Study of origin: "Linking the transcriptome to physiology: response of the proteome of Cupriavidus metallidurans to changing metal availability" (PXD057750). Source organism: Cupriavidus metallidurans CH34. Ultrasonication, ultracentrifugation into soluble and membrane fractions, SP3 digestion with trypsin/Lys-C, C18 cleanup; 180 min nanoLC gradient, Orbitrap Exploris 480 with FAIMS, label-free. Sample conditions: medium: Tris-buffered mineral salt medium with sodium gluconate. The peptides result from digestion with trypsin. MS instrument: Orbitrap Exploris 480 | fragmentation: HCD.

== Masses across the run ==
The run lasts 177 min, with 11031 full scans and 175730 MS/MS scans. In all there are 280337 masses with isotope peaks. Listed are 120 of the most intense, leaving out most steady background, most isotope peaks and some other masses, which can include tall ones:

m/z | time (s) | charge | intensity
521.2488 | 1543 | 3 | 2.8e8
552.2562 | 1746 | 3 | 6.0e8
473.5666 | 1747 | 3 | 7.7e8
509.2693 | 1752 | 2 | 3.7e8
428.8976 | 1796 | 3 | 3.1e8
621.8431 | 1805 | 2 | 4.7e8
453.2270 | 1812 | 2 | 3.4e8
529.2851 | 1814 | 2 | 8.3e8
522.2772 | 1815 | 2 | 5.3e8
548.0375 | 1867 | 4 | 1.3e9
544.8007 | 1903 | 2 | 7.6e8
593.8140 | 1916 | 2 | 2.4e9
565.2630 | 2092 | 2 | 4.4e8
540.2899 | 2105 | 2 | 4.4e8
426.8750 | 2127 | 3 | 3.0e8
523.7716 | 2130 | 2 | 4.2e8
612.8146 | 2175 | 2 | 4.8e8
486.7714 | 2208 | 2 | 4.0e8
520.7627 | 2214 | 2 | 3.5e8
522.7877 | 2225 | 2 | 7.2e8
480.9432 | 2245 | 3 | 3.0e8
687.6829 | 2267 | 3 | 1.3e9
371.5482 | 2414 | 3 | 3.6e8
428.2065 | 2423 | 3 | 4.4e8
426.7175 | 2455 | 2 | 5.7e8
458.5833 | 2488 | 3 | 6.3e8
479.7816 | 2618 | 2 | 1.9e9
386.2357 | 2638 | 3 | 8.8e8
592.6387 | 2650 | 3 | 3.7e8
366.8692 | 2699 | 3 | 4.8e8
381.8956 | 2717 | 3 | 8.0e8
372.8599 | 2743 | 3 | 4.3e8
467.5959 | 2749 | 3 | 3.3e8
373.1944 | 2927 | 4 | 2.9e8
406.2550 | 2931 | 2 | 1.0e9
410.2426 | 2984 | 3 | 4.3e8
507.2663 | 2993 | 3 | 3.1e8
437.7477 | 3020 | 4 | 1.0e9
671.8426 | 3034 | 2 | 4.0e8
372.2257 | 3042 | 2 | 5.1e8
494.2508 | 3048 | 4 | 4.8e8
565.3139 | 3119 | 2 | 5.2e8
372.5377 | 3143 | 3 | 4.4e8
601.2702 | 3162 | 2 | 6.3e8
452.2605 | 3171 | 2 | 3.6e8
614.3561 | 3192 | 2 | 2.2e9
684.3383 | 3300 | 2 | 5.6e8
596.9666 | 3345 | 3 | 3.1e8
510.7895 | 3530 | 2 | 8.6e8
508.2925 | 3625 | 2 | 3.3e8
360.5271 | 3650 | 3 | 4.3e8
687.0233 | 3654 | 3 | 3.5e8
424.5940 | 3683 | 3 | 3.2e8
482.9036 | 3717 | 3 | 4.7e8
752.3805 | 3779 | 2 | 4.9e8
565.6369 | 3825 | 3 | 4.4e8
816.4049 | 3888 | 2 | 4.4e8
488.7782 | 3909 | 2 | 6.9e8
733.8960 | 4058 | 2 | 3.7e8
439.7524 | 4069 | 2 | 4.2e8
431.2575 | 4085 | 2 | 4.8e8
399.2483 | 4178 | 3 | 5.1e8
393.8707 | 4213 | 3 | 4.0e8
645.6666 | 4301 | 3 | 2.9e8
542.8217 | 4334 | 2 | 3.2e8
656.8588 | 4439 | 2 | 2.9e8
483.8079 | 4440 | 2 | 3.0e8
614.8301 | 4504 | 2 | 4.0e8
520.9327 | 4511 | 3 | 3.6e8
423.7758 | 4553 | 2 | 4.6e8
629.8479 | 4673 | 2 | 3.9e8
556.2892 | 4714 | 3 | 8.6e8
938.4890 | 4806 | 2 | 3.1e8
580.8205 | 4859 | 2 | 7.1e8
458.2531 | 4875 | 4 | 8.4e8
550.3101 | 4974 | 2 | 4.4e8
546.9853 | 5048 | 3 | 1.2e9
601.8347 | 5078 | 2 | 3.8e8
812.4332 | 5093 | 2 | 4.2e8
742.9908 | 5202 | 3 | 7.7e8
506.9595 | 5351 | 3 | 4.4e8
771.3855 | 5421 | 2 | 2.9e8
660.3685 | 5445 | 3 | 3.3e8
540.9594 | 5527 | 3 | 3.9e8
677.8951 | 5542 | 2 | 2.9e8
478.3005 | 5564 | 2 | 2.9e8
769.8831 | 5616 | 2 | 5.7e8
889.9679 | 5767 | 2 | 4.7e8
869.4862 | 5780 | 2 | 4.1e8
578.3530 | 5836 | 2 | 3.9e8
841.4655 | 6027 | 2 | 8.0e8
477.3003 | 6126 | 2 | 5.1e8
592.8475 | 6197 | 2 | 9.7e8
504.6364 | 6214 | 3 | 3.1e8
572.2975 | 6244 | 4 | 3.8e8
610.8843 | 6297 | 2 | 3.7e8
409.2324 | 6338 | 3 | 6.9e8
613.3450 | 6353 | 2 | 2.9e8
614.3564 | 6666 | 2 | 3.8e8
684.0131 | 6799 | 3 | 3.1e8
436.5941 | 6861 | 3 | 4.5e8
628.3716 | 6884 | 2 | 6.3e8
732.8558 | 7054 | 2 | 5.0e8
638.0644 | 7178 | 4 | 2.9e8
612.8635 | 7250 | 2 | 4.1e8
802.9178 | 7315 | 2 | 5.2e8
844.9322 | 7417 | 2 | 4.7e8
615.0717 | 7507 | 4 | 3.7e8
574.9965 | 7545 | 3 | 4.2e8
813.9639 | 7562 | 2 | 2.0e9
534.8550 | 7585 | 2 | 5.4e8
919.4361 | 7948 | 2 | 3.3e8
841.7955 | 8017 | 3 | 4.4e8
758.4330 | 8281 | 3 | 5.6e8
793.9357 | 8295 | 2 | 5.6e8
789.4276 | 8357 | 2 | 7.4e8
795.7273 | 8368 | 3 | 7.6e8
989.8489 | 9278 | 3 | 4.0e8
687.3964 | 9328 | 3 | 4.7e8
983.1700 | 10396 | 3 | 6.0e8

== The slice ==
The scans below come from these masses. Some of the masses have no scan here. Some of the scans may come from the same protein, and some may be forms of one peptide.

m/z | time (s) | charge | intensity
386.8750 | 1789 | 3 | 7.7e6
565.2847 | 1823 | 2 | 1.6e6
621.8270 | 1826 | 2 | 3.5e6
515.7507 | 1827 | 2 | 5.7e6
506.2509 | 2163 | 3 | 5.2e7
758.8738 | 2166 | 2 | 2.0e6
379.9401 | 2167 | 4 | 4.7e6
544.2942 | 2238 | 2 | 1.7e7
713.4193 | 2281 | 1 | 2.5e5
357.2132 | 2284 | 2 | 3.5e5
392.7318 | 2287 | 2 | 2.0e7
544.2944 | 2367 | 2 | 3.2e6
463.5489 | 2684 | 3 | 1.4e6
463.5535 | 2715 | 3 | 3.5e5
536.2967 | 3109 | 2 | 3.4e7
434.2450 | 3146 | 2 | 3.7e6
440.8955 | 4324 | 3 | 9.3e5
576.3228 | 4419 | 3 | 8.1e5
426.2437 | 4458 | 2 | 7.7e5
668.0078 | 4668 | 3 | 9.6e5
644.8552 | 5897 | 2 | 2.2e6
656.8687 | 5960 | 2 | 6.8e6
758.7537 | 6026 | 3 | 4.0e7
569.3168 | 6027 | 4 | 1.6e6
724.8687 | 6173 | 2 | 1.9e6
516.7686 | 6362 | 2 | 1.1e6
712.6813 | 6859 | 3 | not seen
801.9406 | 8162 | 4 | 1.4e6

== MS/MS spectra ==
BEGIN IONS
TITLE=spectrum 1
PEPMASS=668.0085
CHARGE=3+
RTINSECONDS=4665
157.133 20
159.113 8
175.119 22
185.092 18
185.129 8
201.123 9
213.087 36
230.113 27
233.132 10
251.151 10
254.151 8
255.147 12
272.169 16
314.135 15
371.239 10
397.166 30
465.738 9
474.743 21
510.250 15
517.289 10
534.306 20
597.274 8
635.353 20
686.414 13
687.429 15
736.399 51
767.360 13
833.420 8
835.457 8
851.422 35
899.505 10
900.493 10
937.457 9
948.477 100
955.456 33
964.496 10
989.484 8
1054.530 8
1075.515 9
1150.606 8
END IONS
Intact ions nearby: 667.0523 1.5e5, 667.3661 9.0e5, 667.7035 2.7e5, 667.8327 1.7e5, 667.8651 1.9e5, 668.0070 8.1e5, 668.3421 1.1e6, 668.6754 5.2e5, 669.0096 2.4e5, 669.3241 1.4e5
Call: MQHISSTLGVPDTTYVPR
Confidence: 99%
What each peak is:
* 175.119 = y1
* 272.169 = y2
* 371.239 = y3
* 534.306 = y4
* 635.353 = y5
* 736.399 = y6
* 851.422 = y7
* 948.477 = y8
* 474.743 = y8++
* 397.166 = b3
* 510.250 = b4
* 597.274 = b5
* 955.456 = b9
* 1054.530 = b10
* 255.147 = y2-NH3
* 833.420 = y7-H2O
* 465.738 = y8-H2O++
* 767.360 = b7-H2O
* 937.457 = b9-H2O
* 185.092 = internal PD-CO
* 201.123 = internal IS
* 213.087 = internal PD
* 251.151 = internal HI
* 254.151 = internal GVP
* 314.135 = internal PDT

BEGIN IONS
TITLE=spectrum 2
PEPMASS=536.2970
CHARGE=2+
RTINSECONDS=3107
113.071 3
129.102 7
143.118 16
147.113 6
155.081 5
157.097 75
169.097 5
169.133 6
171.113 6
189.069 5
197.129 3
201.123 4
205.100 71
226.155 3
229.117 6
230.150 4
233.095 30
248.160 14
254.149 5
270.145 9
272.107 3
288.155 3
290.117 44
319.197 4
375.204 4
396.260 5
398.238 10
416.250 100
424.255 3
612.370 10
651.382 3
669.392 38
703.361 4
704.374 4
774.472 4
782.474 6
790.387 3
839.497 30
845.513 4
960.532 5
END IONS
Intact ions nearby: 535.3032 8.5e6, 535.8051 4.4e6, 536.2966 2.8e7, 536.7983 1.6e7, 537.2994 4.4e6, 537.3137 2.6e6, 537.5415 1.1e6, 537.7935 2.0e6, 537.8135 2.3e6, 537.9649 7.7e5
Call: TMGIGPVPATK
Confidence: 99%
What each peak is:
* 147.113 = y1
* 248.160 = y2
* 319.197 = y3
* 416.250 = y4
* 612.370 = y6
* 669.392 = y7
* 782.474 = y8
* 839.497 = y9
* 233.095 = b2
* 290.117 = b3
* 129.102 = y1-H2O
* 230.150 = y2-H2O
* 398.238 = y4-H2O
* 651.382 = y7-H2O
* 272.107 = b3-H2O
* 205.100 = a2
* 143.118 = internal GI-CO
* 155.081 = internal GP
* 169.097 = internal PA
* 169.133 = internal PV-CO
* 171.113 = internal GI
* 189.069 = internal MG
* 197.129 = internal PV
* 254.149 = internal GPV
* 270.145 = internal PAT

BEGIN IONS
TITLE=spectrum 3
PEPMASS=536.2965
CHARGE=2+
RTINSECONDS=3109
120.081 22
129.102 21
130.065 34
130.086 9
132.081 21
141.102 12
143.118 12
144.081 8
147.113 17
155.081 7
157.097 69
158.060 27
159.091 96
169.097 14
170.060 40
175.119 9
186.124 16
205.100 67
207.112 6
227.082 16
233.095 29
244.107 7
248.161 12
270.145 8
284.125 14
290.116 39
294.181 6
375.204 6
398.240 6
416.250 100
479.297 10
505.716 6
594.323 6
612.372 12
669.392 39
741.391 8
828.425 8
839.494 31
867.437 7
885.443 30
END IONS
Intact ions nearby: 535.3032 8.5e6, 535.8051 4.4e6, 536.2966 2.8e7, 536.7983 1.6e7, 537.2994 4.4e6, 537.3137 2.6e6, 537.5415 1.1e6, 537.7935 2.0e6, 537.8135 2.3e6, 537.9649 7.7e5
Same precursor as scan 2 and at about the same time. The peaks in common include scan 2's b2, b3, y1, y2, y4, y6, y7 and y9.
Call: TMGIGPVPATK
Confidence: 99%
What each peak is:
* 147.113 = y1
* 248.161 = y2
* 416.250 = y4
* 612.372 = y6
* 669.392 = y7
* 839.494 = y9
* 233.095 = b2
* 290.116 = b3
* 129.102 = y1-H2O
* 130.086 = y1-NH3
* 398.240 = y4-H2O
* 205.100 = a2
* 270.145 = internal PAT
* 294.181 = internal PVP

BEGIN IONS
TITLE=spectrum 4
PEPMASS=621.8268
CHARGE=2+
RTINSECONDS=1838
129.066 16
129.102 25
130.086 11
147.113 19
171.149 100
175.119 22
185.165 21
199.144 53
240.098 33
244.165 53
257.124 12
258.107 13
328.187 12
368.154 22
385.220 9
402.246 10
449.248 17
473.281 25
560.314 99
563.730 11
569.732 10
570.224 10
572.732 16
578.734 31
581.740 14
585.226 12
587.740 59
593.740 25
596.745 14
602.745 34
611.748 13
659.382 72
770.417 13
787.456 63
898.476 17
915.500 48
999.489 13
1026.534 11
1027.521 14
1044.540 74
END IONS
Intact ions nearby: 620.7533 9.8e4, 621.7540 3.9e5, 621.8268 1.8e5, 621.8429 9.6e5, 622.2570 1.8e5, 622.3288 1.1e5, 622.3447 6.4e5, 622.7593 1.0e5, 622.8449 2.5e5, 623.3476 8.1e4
Call: LVSYGHAGVDPK
Confidence: 60%
Other possibilities: anything else 40%
What each peak is:
* 147.113 = y1
* 244.165 = y2
* 999.489 = b10
* 129.102 = y1-H2O
* 130.086 = y1-NH3
* 185.165 = a2
Looks chimeric with: VVEQQVSAQVR/2 at m/z 621.84, with y1 175.119, b2 199.144, b3 328.187, y3 402.246, y4 473.281, y5 560.314, y6 659.382, y8 915.500, y9 1044.540

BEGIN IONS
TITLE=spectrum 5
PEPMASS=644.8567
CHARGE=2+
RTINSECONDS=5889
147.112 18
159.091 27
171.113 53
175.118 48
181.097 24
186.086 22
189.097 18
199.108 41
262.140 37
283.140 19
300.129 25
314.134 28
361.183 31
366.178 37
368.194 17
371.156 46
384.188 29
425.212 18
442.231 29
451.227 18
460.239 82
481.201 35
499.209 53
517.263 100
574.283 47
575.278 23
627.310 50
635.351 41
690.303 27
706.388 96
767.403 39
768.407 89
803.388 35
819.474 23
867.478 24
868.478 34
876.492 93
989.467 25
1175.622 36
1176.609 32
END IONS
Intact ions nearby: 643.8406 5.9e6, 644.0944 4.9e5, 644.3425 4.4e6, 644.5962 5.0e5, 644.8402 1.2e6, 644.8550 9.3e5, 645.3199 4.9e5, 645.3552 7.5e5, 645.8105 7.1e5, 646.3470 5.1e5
Call: IGGGQGIAAIFER
Confidence: 99%
What each peak is:
* 175.118 = y1
* 451.227 = y3
* 635.351 = y5
* 706.388 = y6
* 819.474 = y7
* 876.492 = y8
* 1175.622 = y12
* 171.113 = b2
* 300.129 = internal GGGQ

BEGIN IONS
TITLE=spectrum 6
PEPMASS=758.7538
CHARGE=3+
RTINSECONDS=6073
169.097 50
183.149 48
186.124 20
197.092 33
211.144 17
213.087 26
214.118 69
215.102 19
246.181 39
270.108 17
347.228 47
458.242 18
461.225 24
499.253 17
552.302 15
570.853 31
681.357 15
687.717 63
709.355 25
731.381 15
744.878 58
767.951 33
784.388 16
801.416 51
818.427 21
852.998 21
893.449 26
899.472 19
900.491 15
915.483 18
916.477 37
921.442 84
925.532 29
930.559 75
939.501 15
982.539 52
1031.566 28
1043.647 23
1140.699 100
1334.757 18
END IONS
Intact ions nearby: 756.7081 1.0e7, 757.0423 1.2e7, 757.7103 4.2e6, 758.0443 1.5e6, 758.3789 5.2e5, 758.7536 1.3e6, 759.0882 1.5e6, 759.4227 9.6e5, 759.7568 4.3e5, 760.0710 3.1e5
Call: VNPN[+0.9840]GSGISLGHPIGATGALITVK
Confidence: 75%
Other possibilities: anything else 25%
What each peak is:
* 246.181 = y2
* 347.228 = y3
* 930.559 = y10
* 1043.647 = y11
* 1140.699 = y12
* 570.853 = y12++
* 1334.757 = y14
* 767.951 = y16++
* 852.998 = y18++
* 982.539 = y21++
* 687.717 = y22+++
* 214.118 = b2
* 197.092 = b2-NH3
* 186.124 = a2
* 183.149 = internal PI-CO
* 211.144 = internal PI
* 213.087 = internal PN[+0.9840]
* 270.108 = internal PN[+0.9840]G

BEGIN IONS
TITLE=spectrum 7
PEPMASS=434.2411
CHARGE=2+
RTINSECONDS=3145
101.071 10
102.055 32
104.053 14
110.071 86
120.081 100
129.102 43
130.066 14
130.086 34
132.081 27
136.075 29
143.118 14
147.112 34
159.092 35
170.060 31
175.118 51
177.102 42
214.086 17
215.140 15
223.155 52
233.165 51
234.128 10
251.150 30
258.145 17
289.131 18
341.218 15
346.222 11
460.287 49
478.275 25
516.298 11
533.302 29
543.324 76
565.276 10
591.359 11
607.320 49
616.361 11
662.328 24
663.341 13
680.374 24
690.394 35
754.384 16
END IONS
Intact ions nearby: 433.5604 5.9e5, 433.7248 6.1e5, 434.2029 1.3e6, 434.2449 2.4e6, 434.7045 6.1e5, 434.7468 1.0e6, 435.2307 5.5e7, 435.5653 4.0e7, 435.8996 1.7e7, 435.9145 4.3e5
Call: LFM[+15.9949]TALR
Confidence: 98%
What each peak is:
* 175.118 = y1
* 460.287 = y4
* 607.320 = y5
* 754.384 = y6
* 543.324 = y5-CH4SO
* 690.394 = y6-CH4SO
* 233.165 = a2
* 104.053 = Imm-M
* 120.081 = Imm-F

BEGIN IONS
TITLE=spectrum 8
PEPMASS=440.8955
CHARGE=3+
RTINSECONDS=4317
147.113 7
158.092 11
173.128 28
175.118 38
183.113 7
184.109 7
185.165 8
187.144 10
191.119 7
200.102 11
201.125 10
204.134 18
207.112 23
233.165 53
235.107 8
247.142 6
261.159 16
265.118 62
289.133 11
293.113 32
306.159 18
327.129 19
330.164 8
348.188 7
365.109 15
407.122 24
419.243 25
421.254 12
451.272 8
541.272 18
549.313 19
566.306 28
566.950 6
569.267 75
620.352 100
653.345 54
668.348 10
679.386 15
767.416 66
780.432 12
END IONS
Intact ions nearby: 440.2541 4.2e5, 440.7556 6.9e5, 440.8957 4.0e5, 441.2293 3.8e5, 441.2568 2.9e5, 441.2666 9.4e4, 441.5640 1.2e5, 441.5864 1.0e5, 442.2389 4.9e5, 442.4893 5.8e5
Call: RPADEVSFLMR
Confidence: 99%
What each peak is:
* 175.118 = y1
* 306.159 = y2
* 419.243 = y3
* 566.306 = y4
* 653.345 = y5
* 569.267 = b5
* 158.092 = y1-NH3
* 289.133 = y2-NH3
* 541.272 = a5

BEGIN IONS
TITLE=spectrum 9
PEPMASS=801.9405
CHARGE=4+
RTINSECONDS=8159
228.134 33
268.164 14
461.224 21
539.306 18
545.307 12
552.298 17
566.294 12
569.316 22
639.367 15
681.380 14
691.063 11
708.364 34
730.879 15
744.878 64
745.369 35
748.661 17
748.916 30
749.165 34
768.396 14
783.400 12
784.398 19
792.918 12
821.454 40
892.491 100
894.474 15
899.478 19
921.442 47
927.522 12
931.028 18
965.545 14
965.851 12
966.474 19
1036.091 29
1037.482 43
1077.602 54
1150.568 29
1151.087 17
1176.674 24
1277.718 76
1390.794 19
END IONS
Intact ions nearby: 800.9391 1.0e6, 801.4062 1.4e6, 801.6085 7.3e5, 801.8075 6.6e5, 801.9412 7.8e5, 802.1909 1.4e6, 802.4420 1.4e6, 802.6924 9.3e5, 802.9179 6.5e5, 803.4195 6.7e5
Call: VNPNGSGISLGHPIGATGALITVK[+58.0055]ALYELQR
Confidence: 25%
Other possibilities: anything else 75%
What each peak is:
* 545.307 = y4
* 708.364 = y5
* 821.454 = y6
* 892.491 = y7
* 1390.794 = y27++
* 927.522 = y27+++
* 965.545 = y28+++
* 748.661 = y29++++
* 748.916 = y29++++ isotope
* 749.165 = y29++++ 2nd isotope

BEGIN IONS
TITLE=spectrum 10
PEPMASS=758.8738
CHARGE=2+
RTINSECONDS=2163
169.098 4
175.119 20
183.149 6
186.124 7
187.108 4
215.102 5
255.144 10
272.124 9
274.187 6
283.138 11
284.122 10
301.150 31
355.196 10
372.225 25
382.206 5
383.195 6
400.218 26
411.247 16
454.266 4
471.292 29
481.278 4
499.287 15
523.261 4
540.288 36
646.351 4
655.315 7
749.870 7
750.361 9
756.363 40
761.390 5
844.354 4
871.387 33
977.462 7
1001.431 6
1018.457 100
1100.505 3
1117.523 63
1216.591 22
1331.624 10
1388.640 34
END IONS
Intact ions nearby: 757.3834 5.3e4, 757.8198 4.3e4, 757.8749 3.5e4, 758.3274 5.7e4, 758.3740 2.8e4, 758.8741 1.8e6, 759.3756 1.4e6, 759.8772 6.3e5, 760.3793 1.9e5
Call: KGDVVFDTDEHVR
Confidence: 99%
What each peak is:
* 175.119 = y1
* 274.187 = y2
* 411.247 = y3
* 540.288 = y4
* 655.315 = y5
* 756.363 = y6
* 871.387 = y7
* 1018.457 = y8
* 1117.523 = y9
* 1216.591 = y10
* 1331.624 = y11
* 1388.640 = y12
* 186.124 = b2
* 301.150 = b3
* 400.218 = b4
* 499.287 = b5
* 646.351 = b6
* 761.390 = b7
* 977.462 = b9
* 523.261 = y4-NH3
* 1001.431 = y8-NH3
* 1100.505 = y9-NH3
* 169.098 = b2-NH3
* 283.138 = b3-H2O
* 284.122 = b3-NH3
* 382.206 = b4-H2O
* 383.195 = b4-NH3
* 481.278 = b5-H2O
* 372.225 = a4
* 471.292 = a5
* 749.870 = prec-H2O++
* 750.361 = prec-NH3++
* 187.108 = internal DV-CO
* 215.102 = internal DV
* 272.124 = internal GDV

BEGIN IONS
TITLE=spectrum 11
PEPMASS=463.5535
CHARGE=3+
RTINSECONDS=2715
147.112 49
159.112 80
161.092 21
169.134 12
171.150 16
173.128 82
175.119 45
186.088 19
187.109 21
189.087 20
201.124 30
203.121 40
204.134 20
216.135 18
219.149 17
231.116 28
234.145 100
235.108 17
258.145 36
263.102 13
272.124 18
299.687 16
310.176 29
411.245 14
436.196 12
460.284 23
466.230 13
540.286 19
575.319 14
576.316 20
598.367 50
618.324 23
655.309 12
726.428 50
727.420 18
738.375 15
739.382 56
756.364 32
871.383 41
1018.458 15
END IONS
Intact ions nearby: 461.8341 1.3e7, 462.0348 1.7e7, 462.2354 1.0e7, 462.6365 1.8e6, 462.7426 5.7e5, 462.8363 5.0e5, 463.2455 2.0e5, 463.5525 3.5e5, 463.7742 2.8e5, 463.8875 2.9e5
Against scan 10, this peptide measures about 128.09 Da lighter. Shared peaks include that scan's y1, y3, y4, y5, y6, y7 and y8. Shifted by that mass: that scan's b4 to 272.124 (b3 here).
Call: GDVVFDTDEHVR
Confidence: 99%
What each peak is:
* 175.119 = y1
* 411.245 = y3
* 540.286 = y4
* 655.309 = y5
* 756.364 = y6
* 871.383 = y7
* 436.196 = y7++
* 1018.458 = y8
* 272.124 = b3

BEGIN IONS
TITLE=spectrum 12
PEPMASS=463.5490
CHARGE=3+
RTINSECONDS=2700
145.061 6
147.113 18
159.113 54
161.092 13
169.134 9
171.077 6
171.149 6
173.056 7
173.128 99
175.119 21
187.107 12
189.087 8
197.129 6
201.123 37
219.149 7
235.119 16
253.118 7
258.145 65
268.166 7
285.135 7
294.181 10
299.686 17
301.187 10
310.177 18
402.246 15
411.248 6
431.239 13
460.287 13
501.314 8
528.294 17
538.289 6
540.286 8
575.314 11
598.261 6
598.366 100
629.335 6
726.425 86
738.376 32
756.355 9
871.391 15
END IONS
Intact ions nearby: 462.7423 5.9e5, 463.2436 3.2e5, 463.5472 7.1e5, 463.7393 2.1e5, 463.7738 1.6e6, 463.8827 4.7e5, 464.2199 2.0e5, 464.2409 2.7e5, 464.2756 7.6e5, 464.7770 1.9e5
Same precursor as scan 11 and at about the same time. Recurring here: that scan's y1, y3, y4, y6 and y7.
Call: GDVVFDTDEHVR
Confidence: 70%
Other possibilities: anything else 30%
What each peak is:
* 175.119 = y1
* 411.248 = y3
* 540.286 = y4
* 756.355 = y6
* 871.391 = y7
* 173.056 = b2
* 145.061 = a2

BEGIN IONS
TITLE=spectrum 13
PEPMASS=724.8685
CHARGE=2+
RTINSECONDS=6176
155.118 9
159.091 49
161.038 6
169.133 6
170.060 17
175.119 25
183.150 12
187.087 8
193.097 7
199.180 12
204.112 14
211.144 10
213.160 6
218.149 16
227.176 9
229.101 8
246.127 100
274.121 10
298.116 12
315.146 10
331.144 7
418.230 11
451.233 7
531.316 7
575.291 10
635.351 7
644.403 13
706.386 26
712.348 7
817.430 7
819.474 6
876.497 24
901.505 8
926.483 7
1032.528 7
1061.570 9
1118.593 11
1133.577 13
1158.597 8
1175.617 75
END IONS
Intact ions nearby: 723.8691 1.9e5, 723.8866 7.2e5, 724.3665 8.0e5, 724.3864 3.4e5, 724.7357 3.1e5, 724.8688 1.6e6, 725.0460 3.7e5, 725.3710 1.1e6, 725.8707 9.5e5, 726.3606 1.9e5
Relative to scan 5, this peptide measures about 160.02 Da heavier. Shared peaks include scan 5's y1, y3, y5, y6, y7, y8 and y12. Shifted by that mass: that scan's b2 to 331.144 (b3 here).
Call: C[+57.0215]IGGGQGIAAIFER
Confidence: 99%
What each peak is:
* 175.119 = y1
* 451.233 = y3
* 635.351 = y5
* 706.386 = y6
* 819.474 = y7
* 876.497 = y8
* 1061.570 = y10
* 1118.593 = y11
* 1175.617 = y12
* 274.121 = b2
* 331.144 = b3
* 1158.597 = y12-NH3
* 246.127 = a2

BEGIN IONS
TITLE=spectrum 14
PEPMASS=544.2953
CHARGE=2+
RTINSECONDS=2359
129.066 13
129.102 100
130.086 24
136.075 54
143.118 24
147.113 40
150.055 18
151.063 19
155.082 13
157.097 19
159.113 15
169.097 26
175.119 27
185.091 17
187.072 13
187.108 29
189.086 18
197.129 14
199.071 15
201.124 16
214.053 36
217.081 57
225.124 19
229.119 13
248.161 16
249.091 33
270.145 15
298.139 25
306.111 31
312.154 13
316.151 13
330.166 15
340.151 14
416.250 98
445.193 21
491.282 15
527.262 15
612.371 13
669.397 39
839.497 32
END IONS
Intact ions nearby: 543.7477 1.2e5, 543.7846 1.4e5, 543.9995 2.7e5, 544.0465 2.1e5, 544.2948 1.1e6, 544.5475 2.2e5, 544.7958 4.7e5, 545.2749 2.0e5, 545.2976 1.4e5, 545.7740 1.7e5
Compared with scan 2, this peptide measures about 16.00 Da heavier. The peaks in common include that scan's y1, y2, y4, y6, y7 and y9. Shifted by that mass: that scan's b2 to 249.091, b3 to 306.111.
Call: TM[+15.9949]GIGPVPATK
Confidence: 99%
What each peak is:
* 147.113 = y1
* 248.161 = y2
* 416.250 = y4
* 612.371 = y6
* 669.397 = y7
* 839.497 = y9
* 249.091 = b2
* 306.111 = b3
* 129.102 = y1-H2O
* 130.086 = y1-NH3
* 185.091 = b2-CH4SO
* 270.145 = internal PAT

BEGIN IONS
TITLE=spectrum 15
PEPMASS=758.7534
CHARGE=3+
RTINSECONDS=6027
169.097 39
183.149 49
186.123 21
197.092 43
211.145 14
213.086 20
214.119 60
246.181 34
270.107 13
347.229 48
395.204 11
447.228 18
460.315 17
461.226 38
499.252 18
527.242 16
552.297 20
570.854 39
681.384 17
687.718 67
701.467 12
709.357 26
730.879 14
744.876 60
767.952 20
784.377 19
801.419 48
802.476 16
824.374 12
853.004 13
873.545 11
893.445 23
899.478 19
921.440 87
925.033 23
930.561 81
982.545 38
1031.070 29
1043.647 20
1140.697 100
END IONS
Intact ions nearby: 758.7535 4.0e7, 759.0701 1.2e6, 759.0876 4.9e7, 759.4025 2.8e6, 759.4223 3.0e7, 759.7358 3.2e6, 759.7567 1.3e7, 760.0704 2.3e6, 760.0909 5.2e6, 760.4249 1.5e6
Call: VNPN[+0.9840]GSGISLGHPIGATGALITVK
Confidence: 99%
What each peak is:
* 246.181 = y2
* 347.229 = y3
* 460.315 = y4
* 873.545 = y9
* 930.561 = y10
* 1043.647 = y11
* 1140.697 = y12
* 570.854 = y12++
* 767.952 = y16++
* 853.004 = y18++
* 925.033 = y20++
* 982.545 = y21++
* 1031.070 = y22++
* 687.718 = y22+++
* 214.119 = b2
* 197.092 = b2-NH3
* 186.123 = a2
* 183.149 = internal PI-CO
* 211.145 = internal PI
* 213.086 = internal PN[+0.9840]
* 270.107 = internal PN[+0.9840]G
* 395.204 = internal SLGH

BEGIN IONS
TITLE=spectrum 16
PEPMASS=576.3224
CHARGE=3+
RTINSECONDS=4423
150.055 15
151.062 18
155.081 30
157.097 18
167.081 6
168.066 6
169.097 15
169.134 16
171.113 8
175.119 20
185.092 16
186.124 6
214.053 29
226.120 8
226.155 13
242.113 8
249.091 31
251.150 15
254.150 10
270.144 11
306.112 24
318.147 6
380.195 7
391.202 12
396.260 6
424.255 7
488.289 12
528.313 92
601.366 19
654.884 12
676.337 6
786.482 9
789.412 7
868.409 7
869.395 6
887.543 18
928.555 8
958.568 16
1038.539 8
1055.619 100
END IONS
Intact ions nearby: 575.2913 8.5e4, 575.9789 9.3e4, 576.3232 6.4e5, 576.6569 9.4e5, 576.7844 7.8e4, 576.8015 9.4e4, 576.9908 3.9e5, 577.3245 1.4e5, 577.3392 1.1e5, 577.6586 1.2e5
Against scan 14, the neutral mass is about 639.37 Da heavier. Recurring here: scan 14's b2 and b3. Moved by the same mass: scan 14's y1 to 786.482 (y6 here), y4 to 1055.619 (y9 here).
Call: TM[+15.9949]GIGPVPATK[+57.0215]IALER
Confidence: 90%
What each peak is:
* 175.119 = y1
* 601.366 = y5
* 786.482 = y6
* 958.568 = y8
* 1055.619 = y9
* 528.313 = y9++
* 654.884 = y12++
* 249.091 = b2
* 306.112 = b3
* 185.092 = b2-CH4SO
* 242.113 = b3-CH4SO
* 155.081 = internal GP
* 169.097 = internal PA
* 171.113 = internal GI
* 254.150 = internal GPV
* 270.144 = internal PAT
* 318.147 = internal M[+15.9949]GI

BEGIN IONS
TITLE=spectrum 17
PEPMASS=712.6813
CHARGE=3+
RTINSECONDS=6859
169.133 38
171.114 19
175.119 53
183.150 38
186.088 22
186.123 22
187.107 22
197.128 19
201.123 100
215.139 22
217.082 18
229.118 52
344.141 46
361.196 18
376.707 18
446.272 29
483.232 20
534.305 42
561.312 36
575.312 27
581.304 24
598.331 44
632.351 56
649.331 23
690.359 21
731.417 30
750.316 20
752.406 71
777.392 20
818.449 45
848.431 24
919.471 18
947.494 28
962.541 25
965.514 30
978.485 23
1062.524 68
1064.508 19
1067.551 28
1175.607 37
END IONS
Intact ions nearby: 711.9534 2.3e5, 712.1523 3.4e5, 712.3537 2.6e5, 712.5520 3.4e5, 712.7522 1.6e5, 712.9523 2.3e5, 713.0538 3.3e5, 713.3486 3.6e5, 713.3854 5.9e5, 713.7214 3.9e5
Call: DLDVIEANEAFAAQAC[+57.0215]AVTK
Confidence: 90%
What each peak is:
* 649.331 = y6
* 777.392 = y7
* 848.431 = y8
* 919.471 = y9
* 229.118 = b2
* 344.141 = b3
* 201.123 = a2
Looks chimeric with: KVQGANPGPLLDESVASIWR/3 at m/z 713.05, with y1 175.119, y2 361.196, y4 561.312, b6 598.331, y5 632.351, y6 731.417, b8 752.406, y7 818.449, y8 947.494, b10 962.541, y9 1062.524, y10 1175.607

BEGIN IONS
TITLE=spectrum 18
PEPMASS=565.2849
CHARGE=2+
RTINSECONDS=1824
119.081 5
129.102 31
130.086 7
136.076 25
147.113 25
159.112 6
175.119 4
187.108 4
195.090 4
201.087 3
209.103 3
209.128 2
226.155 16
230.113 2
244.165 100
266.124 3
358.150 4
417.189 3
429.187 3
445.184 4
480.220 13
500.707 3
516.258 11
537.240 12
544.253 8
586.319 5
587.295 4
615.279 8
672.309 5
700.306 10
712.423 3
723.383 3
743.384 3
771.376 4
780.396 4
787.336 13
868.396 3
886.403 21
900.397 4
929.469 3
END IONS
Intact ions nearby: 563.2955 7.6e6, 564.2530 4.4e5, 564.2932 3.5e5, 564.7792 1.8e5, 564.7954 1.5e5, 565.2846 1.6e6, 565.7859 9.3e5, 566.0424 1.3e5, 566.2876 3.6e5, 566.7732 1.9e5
Call: VSYGHAGVDPK
Confidence: 99%
What each peak is:
* 147.113 = y1
* 244.165 = y2
* 586.319 = y6
* 723.383 = y7
* 780.396 = y8
* 187.108 = b2
* 544.253 = b5
* 672.309 = b7
* 771.376 = b8
* 886.403 = b9
* 129.102 = y1-H2O
* 130.086 = y1-NH3
* 226.155 = y2-H2O
* 868.396 = b9-H2O
* 159.112 = a2
* 516.258 = a5
* 743.384 = a8
* 209.103 = internal HA
* 266.124 = internal GHA
* 358.150 = internal YGH
* 429.187 = internal YGHA
* 445.184 = internal SYGH
* 136.076 = Imm-Y

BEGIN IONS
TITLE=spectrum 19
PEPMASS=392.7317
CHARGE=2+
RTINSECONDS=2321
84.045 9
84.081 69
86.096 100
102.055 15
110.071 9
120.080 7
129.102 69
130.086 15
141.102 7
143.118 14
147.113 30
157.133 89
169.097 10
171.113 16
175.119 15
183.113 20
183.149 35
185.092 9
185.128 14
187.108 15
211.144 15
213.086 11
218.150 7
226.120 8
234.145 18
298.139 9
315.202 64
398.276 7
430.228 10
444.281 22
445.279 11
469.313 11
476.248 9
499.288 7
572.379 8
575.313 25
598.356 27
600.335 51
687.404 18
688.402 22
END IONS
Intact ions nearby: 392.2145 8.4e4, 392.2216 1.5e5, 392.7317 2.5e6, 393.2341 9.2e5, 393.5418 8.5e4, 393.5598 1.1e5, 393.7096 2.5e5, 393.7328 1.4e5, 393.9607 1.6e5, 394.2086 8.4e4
Call: ALGLDPAK
Confidence: 99%
What each peak is:
* 147.113 = y1
* 218.150 = y2
* 315.202 = y3
* 430.228 = y4
* 600.335 = y6
* 185.128 = b2
* 129.102 = y1-H2O
* 130.086 = y1-NH3
* 157.133 = a2
* 141.102 = internal PA-CO
* 143.118 = internal LG-CO
* 169.097 = internal PA
* 171.113 = internal LG
* 185.092 = internal DP-CO
* 213.086 = internal DP
* 84.081 = Imm-K-NH3
* 86.096 = Imm-L/I

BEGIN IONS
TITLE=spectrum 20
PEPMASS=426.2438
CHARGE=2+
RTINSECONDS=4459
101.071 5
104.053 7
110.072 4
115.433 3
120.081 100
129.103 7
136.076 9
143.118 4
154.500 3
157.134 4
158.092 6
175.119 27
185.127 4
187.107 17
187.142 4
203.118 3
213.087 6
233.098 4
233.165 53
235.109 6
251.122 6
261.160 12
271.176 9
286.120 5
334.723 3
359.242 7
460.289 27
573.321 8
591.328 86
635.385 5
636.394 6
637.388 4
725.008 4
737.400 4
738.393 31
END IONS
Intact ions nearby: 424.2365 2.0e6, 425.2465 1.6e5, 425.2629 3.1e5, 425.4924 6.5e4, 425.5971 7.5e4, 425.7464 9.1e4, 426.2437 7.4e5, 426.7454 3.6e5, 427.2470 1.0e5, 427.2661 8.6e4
Against scan 7, this peptide measures about 15.99 Da lighter. Recurring here: scan 7's y1 and y4. Moved by the same mass: that scan's y5 to 591.328, y6 to 738.393.
Call: LFMTALR
Confidence: 99%
What each peak is:
* 175.119 = y1
* 359.242 = y3
* 460.289 = y4
* 591.328 = y5
* 738.393 = y6
* 261.160 = b2
* 158.092 = y1-NH3
* 271.176 = y2-NH3
* 573.321 = y5-H2O
* 233.165 = a2
* 157.134 = internal AL-CO
* 185.127 = internal AL
* 104.053 = Imm-M
* 120.081 = Imm-F

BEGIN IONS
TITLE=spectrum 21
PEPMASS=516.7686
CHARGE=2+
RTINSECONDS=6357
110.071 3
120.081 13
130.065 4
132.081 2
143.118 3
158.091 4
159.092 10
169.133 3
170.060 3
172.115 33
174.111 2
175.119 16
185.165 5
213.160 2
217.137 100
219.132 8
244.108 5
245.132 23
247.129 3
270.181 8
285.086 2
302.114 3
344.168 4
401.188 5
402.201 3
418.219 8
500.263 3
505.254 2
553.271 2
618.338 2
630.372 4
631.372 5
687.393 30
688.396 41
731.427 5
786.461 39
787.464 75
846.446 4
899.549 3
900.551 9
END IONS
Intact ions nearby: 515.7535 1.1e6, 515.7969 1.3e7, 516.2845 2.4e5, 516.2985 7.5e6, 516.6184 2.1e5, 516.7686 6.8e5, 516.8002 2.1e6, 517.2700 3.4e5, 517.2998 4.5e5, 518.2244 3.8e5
Call: WDLLQAMR
Confidence: 90%
What each peak is:
* 175.119 = y1
* 505.254 = y4
* 618.338 = y5
* 731.427 = y6
* 846.446 = y7
* 302.114 = b2
* 158.091 = y1-NH3
* 159.092 = Imm-W
Looks chimeric with: MIVGLVGWR/2 at m/z 515.80, with b2 245.132, y3 418.219, y5 630.372, y6 687.393, y7 786.461, y8 899.549

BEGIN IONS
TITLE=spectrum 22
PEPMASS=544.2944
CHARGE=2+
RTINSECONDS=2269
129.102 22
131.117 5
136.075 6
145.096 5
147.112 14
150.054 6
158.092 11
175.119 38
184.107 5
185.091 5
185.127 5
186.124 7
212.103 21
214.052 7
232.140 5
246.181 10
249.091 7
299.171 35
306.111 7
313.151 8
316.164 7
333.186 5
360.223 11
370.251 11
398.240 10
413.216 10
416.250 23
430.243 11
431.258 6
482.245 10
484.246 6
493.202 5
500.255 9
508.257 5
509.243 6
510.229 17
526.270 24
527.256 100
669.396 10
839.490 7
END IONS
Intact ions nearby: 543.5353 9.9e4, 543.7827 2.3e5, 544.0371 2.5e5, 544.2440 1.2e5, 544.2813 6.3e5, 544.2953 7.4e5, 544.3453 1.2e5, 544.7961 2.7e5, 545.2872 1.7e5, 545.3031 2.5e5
Same precursor as scan 14. Recurring here: scan 14's b2, b3, y1, y4, y7 and y9.
Call: TM[+15.9949]GIGPVPATK
Confidence: 90%
What each peak is:
* 147.112 = y1
* 416.250 = y4
* 669.396 = y7
* 839.490 = y9
* 249.091 = b2
* 306.111 = b3
* 129.102 = y1-H2O
* 398.240 = y4-H2O
* 185.091 = b2-CH4SO

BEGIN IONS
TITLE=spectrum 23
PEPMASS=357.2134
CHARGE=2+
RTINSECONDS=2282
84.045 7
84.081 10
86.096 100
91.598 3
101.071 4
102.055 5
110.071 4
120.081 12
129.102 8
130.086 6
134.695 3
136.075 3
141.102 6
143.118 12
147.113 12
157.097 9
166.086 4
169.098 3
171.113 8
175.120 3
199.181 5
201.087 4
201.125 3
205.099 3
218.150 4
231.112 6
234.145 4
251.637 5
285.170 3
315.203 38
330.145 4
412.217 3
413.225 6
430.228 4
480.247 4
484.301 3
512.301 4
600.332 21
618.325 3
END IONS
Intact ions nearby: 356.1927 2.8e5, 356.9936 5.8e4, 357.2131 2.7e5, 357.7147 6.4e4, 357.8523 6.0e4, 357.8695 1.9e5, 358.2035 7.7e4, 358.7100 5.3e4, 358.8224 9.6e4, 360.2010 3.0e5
Relative to scan 19, this peptide measures about 71.04 Da lighter. The peaks in common include scan 19's y1, y2, y3, y4 and y6.
Call: LGLDPAK
Confidence: 99%
What each peak is:
* 147.113 = y1
* 218.150 = y2
* 315.203 = y3
* 430.228 = y4
* 600.332 = y6
* 171.113 = b2
* 129.102 = y1-H2O
* 130.086 = y1-NH3
* 201.125 = y2-NH3
* 412.217 = y4-H2O
* 143.118 = a2
* 141.102 = internal PA-CO
* 169.098 = internal PA
* 84.081 = Imm-K-NH3
* 86.096 = Imm-L/I

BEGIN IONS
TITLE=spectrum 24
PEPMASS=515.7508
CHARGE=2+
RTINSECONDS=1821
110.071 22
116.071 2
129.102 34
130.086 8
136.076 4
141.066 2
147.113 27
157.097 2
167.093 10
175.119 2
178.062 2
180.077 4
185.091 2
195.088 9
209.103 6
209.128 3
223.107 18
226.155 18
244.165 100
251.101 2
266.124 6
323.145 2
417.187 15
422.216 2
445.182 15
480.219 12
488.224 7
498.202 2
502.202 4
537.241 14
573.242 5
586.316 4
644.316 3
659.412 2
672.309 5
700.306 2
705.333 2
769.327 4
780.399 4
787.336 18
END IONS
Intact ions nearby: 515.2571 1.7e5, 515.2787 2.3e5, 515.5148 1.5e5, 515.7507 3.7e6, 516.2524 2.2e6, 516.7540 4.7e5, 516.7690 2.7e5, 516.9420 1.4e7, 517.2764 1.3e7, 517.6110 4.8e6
Relative to scan 18, this peptide measures about 99.07 Da lighter. The peaks in common include scan 18's y1, y2, y6 and y8. Shifted by that mass: that scan's b5 to 445.182 (b4 here), b7 to 573.242 (b6 here), b8 to 672.309 (b7 here), b9 to 787.336 (b8 here).
Call: SYGHAGVDPK
Confidence: 99%
What each peak is:
* 147.113 = y1
* 244.165 = y2
* 586.316 = y6
* 780.399 = y8
* 251.101 = b2
* 445.182 = b4
* 573.242 = b6
* 672.309 = b7
* 787.336 = b8
* 129.102 = y1-H2O
* 130.086 = y1-NH3
* 226.155 = y2-H2O
* 769.327 = b8-H2O
* 223.107 = a2
* 417.187 = a4
* 644.316 = a7
* 157.097 = internal GV
* 167.093 = internal GH-CO
* 195.088 = internal GH
* 209.103 = internal HA
* 266.124 = internal GHA
* 323.145 = internal GHAG
* 110.071 = Imm-H
* 136.076 = Imm-Y

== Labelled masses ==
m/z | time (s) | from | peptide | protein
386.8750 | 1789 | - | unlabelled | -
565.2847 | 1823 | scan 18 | VSYGHAGVDPK | bktB
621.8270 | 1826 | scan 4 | LVSYGHAGVDPK (uncertain) | bktB, if the peptide is right
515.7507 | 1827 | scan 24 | SYGHAGVDPK | bktB
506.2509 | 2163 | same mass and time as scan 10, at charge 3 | KGDVVFDTDEHVR | bktB
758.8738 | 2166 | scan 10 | KGDVVFDTDEHVR | bktB
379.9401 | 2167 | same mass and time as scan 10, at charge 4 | KGDVVFDTDEHVR | bktB
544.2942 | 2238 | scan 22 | TM[+15.9949]GIGPVPATK | bktB
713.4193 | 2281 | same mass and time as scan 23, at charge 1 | LGLDPAK | bktB
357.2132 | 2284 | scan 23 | LGLDPAK | bktB
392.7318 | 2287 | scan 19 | ALGLDPAK | bktB
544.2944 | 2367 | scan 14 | TM[+15.9949]GIGPVPATK | bktB
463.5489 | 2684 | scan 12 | GDVVFDTDEHVR (uncertain) | bktB, if the peptide is right
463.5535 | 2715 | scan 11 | GDVVFDTDEHVR | bktB
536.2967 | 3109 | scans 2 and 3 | TMGIGPVPATK | bktB
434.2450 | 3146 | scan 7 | LFM[+15.9949]TALR | uppS
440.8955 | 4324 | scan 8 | RPADEVSFLMR | uppS
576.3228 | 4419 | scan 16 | TM[+15.9949]GIGPVPATK[+57.0215]IALER | bktB
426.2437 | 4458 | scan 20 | LFMTALR | uppS
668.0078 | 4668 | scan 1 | MQHISSTLGVPDTTYVPR | uppS
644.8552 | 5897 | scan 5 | IGGGQGIAAIFER | bktB
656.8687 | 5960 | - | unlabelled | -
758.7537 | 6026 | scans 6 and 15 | VNPN[+0.9840]GSGISLGHPIGATGALITVK | bktB
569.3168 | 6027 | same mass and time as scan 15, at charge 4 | VNPN[+0.9840]GSGISLGHPIGATGALITVK | bktB
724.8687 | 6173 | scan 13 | C[+57.0215]IGGGQGIAAIFER | bktB
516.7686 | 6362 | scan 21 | WDLLQAMR | uppS
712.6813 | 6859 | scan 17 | DLDVIEANEAFAAQAC[+57.0215]AVTK | bktB
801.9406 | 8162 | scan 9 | VNPNGSGISLGHPIGATGALITVK[+58.0055]ALYELQR (only a guess) | bktB, if the peptide is right

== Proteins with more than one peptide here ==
- Scans 1, 7, 8, 20 and 21: 4 peptides of Isoprenyl transferase (uppS, Q1LNF4). These scans cover residues 1-18, 76-93 and 148-155 of its 256 residues.
- Scans 2, 3, 5, 10, 11, 13, 14, 15, 16, 17, 18, 19, 22, 23 and 24: 12 peptides of Acetyl-CoA acetyltransferase (bktB, Q1LNN1). These scans cover residues 209-221, 278-304, 311-362 and 380-393 of its 394 residues. Scans 4, 6, 9 and 12 may belong here too.